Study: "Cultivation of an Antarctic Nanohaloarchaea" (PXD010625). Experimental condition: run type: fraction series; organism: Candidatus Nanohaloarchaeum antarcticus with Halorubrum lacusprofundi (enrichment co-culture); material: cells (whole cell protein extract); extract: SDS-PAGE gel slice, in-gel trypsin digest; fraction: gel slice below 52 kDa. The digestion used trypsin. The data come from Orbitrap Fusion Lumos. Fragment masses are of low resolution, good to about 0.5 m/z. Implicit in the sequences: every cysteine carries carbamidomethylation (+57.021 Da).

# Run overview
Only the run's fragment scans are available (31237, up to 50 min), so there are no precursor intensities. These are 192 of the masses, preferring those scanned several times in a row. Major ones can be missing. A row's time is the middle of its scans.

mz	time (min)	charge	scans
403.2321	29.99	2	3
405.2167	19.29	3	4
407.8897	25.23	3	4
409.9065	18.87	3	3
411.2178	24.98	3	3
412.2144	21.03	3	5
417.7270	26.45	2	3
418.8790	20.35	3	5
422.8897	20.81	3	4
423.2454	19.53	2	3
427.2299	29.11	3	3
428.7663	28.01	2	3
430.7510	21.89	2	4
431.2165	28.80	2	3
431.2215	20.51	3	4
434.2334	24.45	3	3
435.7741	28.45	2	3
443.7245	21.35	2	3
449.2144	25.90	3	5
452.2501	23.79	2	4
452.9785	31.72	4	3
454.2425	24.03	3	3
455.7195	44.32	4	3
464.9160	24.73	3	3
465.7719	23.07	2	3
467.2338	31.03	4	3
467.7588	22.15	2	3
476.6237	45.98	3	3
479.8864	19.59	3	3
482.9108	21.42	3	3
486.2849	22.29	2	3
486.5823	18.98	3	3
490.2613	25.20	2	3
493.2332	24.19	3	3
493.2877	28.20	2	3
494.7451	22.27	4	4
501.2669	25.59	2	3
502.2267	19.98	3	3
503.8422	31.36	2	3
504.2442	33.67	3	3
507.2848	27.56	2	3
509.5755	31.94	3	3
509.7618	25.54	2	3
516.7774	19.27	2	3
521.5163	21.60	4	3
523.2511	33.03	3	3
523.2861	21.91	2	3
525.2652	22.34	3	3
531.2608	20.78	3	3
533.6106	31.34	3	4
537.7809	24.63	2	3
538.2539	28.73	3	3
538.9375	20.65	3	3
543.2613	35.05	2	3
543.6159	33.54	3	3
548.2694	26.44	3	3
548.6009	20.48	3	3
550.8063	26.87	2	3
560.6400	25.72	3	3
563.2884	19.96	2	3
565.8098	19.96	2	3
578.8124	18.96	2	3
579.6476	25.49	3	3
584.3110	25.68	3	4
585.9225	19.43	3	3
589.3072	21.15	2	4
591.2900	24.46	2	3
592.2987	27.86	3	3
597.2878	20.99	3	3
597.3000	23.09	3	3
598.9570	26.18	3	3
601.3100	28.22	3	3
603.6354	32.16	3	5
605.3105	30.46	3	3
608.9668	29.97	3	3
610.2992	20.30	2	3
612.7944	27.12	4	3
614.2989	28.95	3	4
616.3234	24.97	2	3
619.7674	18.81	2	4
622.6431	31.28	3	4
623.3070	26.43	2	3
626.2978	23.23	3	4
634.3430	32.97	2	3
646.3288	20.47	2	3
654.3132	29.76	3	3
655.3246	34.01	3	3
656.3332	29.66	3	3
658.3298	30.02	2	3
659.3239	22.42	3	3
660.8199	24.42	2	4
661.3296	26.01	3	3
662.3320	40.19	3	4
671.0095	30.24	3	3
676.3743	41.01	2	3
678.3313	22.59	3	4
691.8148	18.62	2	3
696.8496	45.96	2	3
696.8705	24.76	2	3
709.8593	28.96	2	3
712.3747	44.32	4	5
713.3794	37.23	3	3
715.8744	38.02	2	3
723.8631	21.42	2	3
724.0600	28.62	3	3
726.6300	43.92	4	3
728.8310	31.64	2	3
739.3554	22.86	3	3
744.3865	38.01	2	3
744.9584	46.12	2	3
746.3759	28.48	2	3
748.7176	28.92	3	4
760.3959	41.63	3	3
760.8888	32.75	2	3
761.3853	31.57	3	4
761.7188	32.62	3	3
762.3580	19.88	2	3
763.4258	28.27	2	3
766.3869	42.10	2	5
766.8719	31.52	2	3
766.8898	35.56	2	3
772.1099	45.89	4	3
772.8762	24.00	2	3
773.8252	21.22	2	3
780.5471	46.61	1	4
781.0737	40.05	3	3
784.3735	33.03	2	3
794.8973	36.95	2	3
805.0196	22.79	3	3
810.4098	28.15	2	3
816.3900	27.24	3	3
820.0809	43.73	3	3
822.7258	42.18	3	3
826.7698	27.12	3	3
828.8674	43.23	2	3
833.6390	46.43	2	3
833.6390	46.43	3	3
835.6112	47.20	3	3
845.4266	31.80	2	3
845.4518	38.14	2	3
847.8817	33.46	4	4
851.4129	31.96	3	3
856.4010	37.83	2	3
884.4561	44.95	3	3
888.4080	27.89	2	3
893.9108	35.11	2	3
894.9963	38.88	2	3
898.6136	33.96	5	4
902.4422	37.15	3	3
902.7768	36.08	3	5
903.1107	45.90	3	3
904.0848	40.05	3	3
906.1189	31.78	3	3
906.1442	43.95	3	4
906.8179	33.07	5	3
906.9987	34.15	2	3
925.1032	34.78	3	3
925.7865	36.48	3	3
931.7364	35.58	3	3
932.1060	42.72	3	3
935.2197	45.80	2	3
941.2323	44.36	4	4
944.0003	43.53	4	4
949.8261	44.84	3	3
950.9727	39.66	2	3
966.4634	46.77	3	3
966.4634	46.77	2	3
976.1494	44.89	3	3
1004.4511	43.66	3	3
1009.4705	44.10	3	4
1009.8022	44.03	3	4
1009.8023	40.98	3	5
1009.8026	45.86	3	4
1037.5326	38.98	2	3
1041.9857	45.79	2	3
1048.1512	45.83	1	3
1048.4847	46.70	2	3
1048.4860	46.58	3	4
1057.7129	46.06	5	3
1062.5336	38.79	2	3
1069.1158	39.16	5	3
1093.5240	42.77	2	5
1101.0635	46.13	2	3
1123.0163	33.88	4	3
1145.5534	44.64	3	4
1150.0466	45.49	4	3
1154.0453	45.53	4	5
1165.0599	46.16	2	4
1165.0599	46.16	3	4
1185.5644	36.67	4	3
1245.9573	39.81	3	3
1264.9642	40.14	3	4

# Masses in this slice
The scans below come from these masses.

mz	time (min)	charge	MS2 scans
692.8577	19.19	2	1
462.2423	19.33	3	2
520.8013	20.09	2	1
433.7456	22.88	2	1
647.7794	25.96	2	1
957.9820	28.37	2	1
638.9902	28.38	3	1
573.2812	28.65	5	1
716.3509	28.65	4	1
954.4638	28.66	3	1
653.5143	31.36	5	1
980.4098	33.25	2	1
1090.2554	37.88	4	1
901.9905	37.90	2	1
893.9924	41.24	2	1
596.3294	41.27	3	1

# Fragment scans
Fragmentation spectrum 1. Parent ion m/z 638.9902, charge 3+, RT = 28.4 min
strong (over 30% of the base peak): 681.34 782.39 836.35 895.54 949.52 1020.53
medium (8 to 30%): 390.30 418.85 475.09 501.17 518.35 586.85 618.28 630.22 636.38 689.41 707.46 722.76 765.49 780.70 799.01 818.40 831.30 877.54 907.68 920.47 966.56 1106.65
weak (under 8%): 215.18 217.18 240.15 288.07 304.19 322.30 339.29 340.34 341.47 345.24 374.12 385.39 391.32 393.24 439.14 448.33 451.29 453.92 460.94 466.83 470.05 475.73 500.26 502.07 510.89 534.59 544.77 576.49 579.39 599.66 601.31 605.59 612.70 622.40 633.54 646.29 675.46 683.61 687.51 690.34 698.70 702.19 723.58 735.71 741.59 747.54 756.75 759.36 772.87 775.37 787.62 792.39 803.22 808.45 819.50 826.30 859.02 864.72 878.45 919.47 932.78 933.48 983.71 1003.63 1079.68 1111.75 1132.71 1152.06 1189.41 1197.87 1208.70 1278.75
Ions assigned: none
Peptide matches: unassigned

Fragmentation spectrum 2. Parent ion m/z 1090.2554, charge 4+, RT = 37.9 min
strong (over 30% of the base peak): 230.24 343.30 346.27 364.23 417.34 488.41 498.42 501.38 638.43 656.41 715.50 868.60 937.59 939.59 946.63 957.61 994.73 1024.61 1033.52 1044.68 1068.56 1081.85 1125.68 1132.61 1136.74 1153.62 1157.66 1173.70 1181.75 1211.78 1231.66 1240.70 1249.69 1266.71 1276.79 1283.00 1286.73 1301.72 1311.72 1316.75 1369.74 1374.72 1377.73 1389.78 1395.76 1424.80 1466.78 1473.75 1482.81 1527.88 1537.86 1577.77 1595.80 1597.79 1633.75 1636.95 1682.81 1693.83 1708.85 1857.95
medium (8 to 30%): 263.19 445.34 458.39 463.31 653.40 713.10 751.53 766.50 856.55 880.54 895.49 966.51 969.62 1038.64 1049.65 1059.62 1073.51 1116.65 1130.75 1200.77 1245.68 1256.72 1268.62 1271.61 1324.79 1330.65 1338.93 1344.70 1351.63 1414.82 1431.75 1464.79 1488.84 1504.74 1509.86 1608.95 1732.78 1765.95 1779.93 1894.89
Ions assigned: b2 = 263.19, b3 = 364.23, b4-18 = 445.34, b4 = 463.31, y5 = 501.38, y6 = 638.43, y7 = 751.53, y8 = 880.54, y9 = 937.59, b8 or y26^3 = 946.63, y10 = 1024.61, y21^2 = 1130.75, y11 = 1153.62, y12 = 1266.71, y23^2 = 1276.79, b34^3 = 1286.73, b11 = 1301.72, y13 = 1395.76, b12 = 1464.79, y14 = 1466.78, b13-17 = 1504.74, y15 = 1595.80, b15 = 1693.83, y16 = 1708.85, y17 = 1779.93, y18 = 1894.89
Peptide matches: {"FDTVVVERPEEYGGDLEYDSYDALEAELESGELHPADAK": "firm"}

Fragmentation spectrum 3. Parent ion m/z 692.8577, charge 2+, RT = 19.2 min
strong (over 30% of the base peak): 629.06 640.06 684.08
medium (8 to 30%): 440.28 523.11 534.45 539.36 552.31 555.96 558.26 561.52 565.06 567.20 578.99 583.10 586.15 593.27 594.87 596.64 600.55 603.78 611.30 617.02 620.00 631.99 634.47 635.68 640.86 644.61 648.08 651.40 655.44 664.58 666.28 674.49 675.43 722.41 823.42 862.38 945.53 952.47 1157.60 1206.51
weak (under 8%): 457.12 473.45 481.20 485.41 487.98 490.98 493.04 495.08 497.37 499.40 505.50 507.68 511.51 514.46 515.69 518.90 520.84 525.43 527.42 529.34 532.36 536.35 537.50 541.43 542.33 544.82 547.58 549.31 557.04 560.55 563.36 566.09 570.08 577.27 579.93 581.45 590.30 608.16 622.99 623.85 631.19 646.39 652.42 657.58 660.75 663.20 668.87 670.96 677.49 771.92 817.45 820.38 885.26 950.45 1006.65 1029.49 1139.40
Ions assigned: b4 = 440.28, b5 = 497.37, y4 = 523.11, b6 or y5-18 = 634.47, p-18^2 = 684.08, b8 = 862.38, y8 = 945.53, y10 = 1157.60
Peptide matches: {"ARPDGHVEGYRK": "firm"}

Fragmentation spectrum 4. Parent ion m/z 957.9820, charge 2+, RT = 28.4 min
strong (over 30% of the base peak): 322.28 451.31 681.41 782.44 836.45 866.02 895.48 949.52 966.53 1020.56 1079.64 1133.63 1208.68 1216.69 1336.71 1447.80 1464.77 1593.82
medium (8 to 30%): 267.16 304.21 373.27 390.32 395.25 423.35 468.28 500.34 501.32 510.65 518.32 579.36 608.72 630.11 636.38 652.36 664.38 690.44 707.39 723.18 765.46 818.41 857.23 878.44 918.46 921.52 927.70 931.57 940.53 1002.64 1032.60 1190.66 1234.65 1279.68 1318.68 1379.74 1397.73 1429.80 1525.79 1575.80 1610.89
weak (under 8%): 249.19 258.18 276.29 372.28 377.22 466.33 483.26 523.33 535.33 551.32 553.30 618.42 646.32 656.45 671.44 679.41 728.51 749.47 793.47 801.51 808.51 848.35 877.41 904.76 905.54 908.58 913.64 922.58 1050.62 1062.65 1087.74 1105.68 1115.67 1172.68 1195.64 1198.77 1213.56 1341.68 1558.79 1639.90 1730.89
Ions assigned: none
Peptide matches: unassigned

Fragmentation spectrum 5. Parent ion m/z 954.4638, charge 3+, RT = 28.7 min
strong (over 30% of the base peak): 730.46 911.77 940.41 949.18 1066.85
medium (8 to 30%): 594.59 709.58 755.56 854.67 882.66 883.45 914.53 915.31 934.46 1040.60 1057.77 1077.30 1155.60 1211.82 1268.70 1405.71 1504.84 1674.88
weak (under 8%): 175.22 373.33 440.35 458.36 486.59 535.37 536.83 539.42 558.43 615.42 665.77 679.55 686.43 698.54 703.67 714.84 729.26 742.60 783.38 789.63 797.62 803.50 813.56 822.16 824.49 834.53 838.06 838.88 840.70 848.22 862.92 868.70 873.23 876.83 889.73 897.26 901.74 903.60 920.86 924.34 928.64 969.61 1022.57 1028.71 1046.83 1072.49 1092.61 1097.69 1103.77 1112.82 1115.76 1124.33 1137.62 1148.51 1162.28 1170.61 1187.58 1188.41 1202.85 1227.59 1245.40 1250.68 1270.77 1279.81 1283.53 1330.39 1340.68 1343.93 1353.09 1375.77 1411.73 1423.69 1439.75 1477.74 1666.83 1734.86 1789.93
Ions assigned: y1 = 175.22, b3 = 373.33, y4 = 440.35, a4 = 458.36, b9^2 = 536.83, y5 = 539.42, b10^2 = 594.59, b5 = 615.42, y13^2 = 703.67, y7 = 709.58, b6 = 730.46, b14^2 = 797.62, y8 = 824.49, y16^2 = 838.06, y24^3 = 882.66, b16^2 = 911.77, y10 = 1040.60, y20-18^2 = 1057.77, y20^2 = 1066.85, b9 = 1072.49, b19^2 = 1077.30, b20^2 = 1112.82, y21^2 = 1124.33, y11-18 = 1137.62, y11 = 1155.60, b21^2 = 1162.28, b10-17 = 1170.61, b10 = 1187.58, b22^2 = 1211.82, b11-17 = 1227.59, y23^2 = 1245.40, y12 = 1268.70, b12-17 = 1340.68, y13 = 1405.71, b13-17 = 1439.75, y14 = 1504.84, y16 = 1674.88, y17 = 1789.93
Peptide matches: {"TDRLEDARDDGLVHLDESDAVVHGAR": "firm"}

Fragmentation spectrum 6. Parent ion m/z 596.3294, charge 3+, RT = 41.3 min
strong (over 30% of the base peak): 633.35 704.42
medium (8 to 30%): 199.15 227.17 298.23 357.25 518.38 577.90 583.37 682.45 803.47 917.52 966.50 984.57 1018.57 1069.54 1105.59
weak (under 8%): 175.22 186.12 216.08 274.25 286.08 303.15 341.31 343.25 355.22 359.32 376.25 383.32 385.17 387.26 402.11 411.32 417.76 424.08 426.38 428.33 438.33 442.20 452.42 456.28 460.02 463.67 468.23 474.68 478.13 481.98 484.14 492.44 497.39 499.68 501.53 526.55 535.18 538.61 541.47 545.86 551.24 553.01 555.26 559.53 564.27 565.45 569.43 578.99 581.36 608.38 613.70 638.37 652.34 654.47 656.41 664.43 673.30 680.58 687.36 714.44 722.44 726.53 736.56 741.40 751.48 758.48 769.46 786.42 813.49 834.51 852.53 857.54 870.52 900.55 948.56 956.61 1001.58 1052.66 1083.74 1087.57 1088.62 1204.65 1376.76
Ions assigned: y1 = 175.22, a2 = 199.15, b2 = 227.17, y2 = 274.25, b3 = 298.23, y3 = 387.26, b4 = 411.32, y4 = 518.38, b12^2 = 577.90, b6 = 583.37, y5 = 633.35, b7-18 = 664.43, b7 = 682.45, y6-17 = 687.36, y6 = 704.42, b8-18 = 751.48, b8 = 769.46, y7-17 = 786.42, y7 = 803.47, b9-18 = 852.53, b9 = 870.52, y8 = 917.52, b10-18 = 966.50, b10 = 984.57, y9 = 1018.57, b11 = 1083.74, y10 = 1105.59, y11 = 1204.65, y13 = 1376.76
Peptide matches: {"ILALGDVSTNVADMLVR": "firm"}

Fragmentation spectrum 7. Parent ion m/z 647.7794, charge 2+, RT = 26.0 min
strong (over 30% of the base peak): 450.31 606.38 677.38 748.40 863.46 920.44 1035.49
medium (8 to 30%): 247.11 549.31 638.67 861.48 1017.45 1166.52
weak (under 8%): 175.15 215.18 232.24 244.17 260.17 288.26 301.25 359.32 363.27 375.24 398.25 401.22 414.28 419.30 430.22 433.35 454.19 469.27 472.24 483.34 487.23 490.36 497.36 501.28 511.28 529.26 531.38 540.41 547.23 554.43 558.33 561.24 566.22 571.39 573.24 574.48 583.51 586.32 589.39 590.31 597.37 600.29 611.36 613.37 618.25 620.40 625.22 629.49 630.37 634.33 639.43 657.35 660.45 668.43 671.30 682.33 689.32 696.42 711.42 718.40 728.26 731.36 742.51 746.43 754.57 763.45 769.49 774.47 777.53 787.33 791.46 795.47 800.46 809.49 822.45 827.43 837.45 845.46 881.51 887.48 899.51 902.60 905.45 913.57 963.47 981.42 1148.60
Ions assigned: y1 = 175.15, y2-17 = 215.18, b3 = 260.17, y3 = 363.27, b4 = 375.24, b5-18 = 414.28, y4 = 450.31, b6-18 = 529.26, b6 = 547.23, y5 = 549.31, b7-18 = 600.29, y6 = 606.38, b7 = 618.25, p-18^2 = 638.67, b8-18 = 671.30, y7 = 677.38, b8 = 689.32, y8-17 = 731.36, y8 = 748.40, b10-18 = 827.43, y9 = 863.46, y10 = 920.44, y11-18 = 1017.45, y11 = 1035.49, y12-18 = 1148.60, y12 = 1166.52
Peptide matches: {"GAMDGDAAGVSMGR": "firm"}

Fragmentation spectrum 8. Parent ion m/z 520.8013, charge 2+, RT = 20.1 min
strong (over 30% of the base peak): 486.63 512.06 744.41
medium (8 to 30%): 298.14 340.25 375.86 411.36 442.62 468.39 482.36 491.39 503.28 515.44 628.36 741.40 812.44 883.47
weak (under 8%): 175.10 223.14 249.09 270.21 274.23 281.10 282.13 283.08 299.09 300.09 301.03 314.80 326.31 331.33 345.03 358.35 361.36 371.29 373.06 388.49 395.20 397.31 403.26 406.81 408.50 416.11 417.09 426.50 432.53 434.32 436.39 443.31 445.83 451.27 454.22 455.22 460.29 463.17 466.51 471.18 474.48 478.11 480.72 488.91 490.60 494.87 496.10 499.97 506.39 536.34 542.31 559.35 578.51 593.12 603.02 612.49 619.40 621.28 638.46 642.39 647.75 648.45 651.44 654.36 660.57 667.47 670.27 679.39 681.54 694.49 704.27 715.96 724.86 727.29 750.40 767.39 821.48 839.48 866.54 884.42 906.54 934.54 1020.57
Ions assigned: y1 = 175.10, b2 = 270.21, y2 = 274.23, y7^2 = 442.62, b4 = 482.36, p-18^2 = 512.06, y4-17 = 542.31, y4 = 559.35, b5 = 638.46
Peptide matches: {"RLPDREVR": "fair"}

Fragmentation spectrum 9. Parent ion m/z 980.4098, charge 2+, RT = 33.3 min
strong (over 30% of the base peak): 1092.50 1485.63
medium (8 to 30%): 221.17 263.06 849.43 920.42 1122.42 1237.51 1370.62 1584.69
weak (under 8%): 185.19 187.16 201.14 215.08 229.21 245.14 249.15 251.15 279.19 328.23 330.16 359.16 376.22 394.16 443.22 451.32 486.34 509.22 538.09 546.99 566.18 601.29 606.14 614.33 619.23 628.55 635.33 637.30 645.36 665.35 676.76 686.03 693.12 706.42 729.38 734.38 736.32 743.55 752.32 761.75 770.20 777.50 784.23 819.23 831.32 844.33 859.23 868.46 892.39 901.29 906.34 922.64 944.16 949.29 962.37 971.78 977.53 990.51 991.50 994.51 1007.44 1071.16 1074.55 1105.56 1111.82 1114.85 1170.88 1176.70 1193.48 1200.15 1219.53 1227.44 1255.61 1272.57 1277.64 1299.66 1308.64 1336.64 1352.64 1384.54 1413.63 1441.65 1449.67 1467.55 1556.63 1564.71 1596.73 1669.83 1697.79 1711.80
Ions assigned: a2 = 221.17, y2-18 = 245.14, b2 = 249.15, y2 = 263.06, y3 = 376.22, b5 = 635.33, a6 = 706.42, b6 = 734.38, b7 = 849.43, a8 = 892.39, b8 = 920.42, b9 = 977.53, b10-18 = 1074.55, b10 = 1092.50, b11-18 = 1237.51, b11 = 1255.61, b12-18 = 1352.64, b12 = 1370.62, b13-18 = 1467.55, b13 = 1485.63, a14 = 1556.63, b14 = 1584.69, a15 = 1669.83, b15 = 1697.79, y15 = 1711.80
Peptide matches: {"TFDDRVDAGDYDDVLDE": "firm"}

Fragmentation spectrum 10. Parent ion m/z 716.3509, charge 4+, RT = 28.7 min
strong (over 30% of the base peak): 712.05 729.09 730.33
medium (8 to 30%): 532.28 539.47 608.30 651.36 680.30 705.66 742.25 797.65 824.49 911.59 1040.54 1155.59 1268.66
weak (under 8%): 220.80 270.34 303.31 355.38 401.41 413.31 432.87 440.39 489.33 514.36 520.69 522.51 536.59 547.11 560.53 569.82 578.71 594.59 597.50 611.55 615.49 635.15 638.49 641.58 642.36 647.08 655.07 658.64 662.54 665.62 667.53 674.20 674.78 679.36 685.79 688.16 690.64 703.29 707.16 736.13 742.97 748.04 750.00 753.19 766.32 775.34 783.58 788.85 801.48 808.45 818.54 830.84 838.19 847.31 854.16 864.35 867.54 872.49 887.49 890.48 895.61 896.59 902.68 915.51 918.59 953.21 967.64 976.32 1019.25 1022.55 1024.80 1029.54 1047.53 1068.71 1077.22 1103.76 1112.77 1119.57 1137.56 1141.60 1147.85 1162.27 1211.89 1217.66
Ions assigned: y3 = 303.31, y4 = 440.39, b14^3 = 532.28, y5 = 539.47, b16^3 = 608.30, y6 = 638.49, b17^3 = 651.36, b18^3 = 680.30, y20-18^3 = 705.66, b13^2 = 729.09, b6 = 730.33, b20^3 = 742.25, b14^2 = 797.65, y8 = 824.49, y16^2 = 838.19, y17^2 = 895.61, y9 or b16^2 = 911.59, y10 = 1040.54, b19^2 = 1077.22, b20^2 = 1112.77, y11-18 = 1137.56, y11 = 1155.59, b21^2 = 1162.27, y12 = 1268.66
Peptide matches: {"TDRLEDARDDGLVHLDESDAVVHGAR as its M+1 isotope": "firm"}

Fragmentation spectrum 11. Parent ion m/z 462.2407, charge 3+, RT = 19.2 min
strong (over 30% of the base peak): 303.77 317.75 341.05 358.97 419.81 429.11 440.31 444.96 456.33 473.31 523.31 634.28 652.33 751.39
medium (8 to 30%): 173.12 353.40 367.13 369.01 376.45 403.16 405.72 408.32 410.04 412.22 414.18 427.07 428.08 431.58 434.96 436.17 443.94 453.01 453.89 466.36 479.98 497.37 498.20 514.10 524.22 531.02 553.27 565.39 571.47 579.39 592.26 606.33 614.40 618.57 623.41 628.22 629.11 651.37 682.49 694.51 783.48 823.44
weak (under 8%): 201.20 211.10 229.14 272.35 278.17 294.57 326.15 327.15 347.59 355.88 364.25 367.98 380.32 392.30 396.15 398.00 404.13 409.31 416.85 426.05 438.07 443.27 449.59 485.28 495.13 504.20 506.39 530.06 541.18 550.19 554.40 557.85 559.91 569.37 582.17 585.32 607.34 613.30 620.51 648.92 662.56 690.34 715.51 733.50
Ions assigned: b2-17 = 211.10, b6^2 = 317.75, b7^2 or y6-18^2 = 367.13, y6^2 = 376.45, a4 = 412.22, b4 = 440.31, y7^2 = 444.96, p-18^3 = 456.33, y3 = 466.36, y8^2 = 473.31, y4 = 523.31, y4 isotope = 524.22, y9^2 = 531.02, y10^2 = 579.39, b6 = 634.28, y5 = 652.33, y6 = 751.39
Peptide matches: {"ARPDGHVEGYRK": "firm"}

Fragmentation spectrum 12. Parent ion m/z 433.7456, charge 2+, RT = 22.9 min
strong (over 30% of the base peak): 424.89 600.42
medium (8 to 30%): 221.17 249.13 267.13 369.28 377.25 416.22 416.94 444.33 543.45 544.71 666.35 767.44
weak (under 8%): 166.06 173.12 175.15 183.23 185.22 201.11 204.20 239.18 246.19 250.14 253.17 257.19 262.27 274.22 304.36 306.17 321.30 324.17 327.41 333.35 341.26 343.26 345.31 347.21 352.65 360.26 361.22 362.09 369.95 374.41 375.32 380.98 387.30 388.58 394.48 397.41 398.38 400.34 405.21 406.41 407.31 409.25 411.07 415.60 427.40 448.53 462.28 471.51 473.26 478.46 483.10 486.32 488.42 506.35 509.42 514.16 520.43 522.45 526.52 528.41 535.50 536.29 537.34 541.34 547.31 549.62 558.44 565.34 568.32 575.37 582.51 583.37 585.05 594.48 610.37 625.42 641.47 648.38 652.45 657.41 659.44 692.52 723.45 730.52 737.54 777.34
Ions assigned: y1 = 175.15, a2 = 239.18, b2-18 = 249.13, y2-17 = 257.19, b2 = 267.13, y2 = 274.22, b3-18 = 306.17, b3 = 324.17, y3-18 or y7^2 = 369.28, y3 = 387.30, b4-18 = 405.21, p-18^2 = 424.89, y4 = 444.33, b5-18 = 462.28, y5 = 543.45, a6 = 565.34, b6-18 = 575.37, y6-17 = 583.37, y6 = 600.42, b7 = 692.52, y7 = 737.54
Peptide matches: {"EHGVGLVR": "firm"}

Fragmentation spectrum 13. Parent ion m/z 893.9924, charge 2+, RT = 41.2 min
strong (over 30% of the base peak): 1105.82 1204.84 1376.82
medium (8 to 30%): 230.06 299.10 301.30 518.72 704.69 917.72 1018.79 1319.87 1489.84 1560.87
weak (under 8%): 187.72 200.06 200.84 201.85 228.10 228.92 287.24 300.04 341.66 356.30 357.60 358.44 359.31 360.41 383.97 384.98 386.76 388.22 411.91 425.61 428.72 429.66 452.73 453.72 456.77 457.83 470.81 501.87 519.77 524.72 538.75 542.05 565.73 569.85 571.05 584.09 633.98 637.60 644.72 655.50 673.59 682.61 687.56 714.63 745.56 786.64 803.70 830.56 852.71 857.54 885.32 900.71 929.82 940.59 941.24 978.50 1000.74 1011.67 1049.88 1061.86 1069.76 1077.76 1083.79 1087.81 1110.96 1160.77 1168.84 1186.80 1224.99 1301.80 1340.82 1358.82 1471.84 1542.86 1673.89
Same neutral mass as scan 6, in a different charge state and at about the same time. Recurring here: scan 6's y4, y6, y7, y8, y9, y10, y11 and y13.
Ions assigned: y4 = 518.72, y6 = 704.69, y7 = 803.70, y8 = 917.72, y9 = 1018.79, y10-18 = 1087.81, y10 = 1105.82, y11-18 = 1186.80, y11 = 1204.84, y12-18 = 1301.80, y12 = 1319.87, y13-18 = 1358.82, y13 = 1376.82, y14 = 1489.84, y15-18 = 1542.86, y15 = 1560.87
Peptide matches: {"ILALGDVSTNVADMLVR": "firm"}

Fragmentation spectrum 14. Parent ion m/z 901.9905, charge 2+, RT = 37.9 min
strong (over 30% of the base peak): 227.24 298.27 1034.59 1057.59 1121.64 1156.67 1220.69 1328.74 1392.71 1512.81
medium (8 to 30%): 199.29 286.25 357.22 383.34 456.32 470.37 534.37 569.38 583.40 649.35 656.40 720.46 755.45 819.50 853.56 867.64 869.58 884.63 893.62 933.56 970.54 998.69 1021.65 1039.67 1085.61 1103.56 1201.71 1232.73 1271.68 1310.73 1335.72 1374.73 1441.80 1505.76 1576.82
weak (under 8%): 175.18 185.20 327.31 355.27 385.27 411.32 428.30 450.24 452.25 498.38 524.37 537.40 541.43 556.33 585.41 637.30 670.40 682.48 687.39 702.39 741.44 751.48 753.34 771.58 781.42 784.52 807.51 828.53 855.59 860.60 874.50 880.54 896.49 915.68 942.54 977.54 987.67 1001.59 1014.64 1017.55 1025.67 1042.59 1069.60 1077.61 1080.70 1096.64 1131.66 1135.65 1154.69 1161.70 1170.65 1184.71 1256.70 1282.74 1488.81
Relative to scan 13, the neutral mass is about 16.00 Da heavier. Moved by the same mass: scan 13's y4 to 534.37, y6 to 720.46, y7 to 819.50, y8 to 933.56, y9 to 1034.59.
Ions assigned: y1 = 175.18, a2 = 199.29, b2 = 227.24, b3 = 298.27, a4 = 383.34, b4 = 411.32, y4 = 534.37, b6 = 583.40, y5 = 649.35, b7 = 682.48, y6-18 = 702.39, y6 = 720.46, b8-18 = 751.48, y7 = 819.50, y8 = 933.56, y9-17 = 1017.55, y9 = 1034.59, y10-18 = 1103.56, y10 = 1121.64, b12 = 1154.69, y11 = 1220.69, y12 = 1335.72, y13-18 = 1374.73, y13 = 1392.71, y14-17 = 1488.81, y14 = 1505.76, b15-17 = 1512.81, y15 = 1576.82
Peptide matches: {"ILALGDVSTNVADM(ox)LVR": "firm"}

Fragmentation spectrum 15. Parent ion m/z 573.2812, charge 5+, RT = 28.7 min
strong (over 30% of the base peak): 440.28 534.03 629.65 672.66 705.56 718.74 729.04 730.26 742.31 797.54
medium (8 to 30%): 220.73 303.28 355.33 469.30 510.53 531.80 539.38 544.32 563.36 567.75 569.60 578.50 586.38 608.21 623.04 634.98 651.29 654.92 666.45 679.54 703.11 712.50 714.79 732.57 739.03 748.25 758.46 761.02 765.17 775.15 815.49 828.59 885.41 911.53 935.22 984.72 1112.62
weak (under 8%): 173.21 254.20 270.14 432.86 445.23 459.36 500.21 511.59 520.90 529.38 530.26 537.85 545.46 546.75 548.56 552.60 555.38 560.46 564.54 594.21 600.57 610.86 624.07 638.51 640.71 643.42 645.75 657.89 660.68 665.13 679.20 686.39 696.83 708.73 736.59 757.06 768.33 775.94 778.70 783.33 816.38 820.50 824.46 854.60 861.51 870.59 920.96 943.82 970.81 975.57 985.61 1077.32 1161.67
Ions assigned: y4^2 = 220.73, y3 = 303.28, y7^2 or b3-18 = 355.33, y4 = 440.28, b4-17 or y13^3 = 469.30, y5 = 539.38, y11^2 = 578.50, b16^3 = 608.21, b11^2 = 623.04, y12^2 = 634.98, y6 = 638.51, b17^3 = 651.29, b12^2 = 679.54, b19^3 = 718.74, b13^2 = 729.04, b6 = 730.26, b20^3 = 742.31, b14^2 = 797.54, y8 = 824.46, y9 = 911.53, b20^2 = 1112.62
Peptide matches: {"TDRLEDARDDGLVHLDESDAVVHGAR as its M+1 isotope": "firm"}

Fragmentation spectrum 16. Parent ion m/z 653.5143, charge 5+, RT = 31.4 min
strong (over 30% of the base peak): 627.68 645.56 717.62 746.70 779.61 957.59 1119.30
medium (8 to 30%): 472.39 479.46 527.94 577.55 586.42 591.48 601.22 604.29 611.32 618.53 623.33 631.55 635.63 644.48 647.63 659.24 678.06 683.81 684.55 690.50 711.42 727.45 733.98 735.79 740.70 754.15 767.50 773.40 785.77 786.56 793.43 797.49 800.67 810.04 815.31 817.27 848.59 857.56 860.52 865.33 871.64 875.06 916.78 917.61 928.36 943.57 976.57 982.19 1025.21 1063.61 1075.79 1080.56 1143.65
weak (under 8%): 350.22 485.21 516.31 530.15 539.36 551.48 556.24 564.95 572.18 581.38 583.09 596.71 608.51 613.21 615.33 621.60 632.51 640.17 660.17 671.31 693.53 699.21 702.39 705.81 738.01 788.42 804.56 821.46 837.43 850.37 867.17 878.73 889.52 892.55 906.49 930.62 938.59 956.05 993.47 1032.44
Ions assigned: none
Peptide matches: no confident match

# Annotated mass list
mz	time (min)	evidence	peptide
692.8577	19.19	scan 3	ARPDGHVEGYRK
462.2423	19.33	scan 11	ARPDGHVEGYRK
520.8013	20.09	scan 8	RLPDREVR (uncertain)
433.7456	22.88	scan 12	EHGVGLVR
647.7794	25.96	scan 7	GAMDGDAAGVSMGR
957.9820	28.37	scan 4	unassigned
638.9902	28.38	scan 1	unassigned
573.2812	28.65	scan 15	TDRLEDARDDGLVHLDESDAVVHGAR as its M+1 isotope
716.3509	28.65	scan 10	TDRLEDARDDGLVHLDESDAVVHGAR as its M+1 isotope
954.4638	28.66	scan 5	TDRLEDARDDGLVHLDESDAVVHGAR
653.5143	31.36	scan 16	unassigned
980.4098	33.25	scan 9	TFDDRVDAGDYDDVLDE
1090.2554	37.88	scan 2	FDTVVVERPEEYGGDLEYDSYDALEAELESGELHPADAK
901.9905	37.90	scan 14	ILALGDVSTNVADM(ox)LVR
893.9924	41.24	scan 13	ILALGDVSTNVADMLVR
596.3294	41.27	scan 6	ILALGDVSTNVADMLVR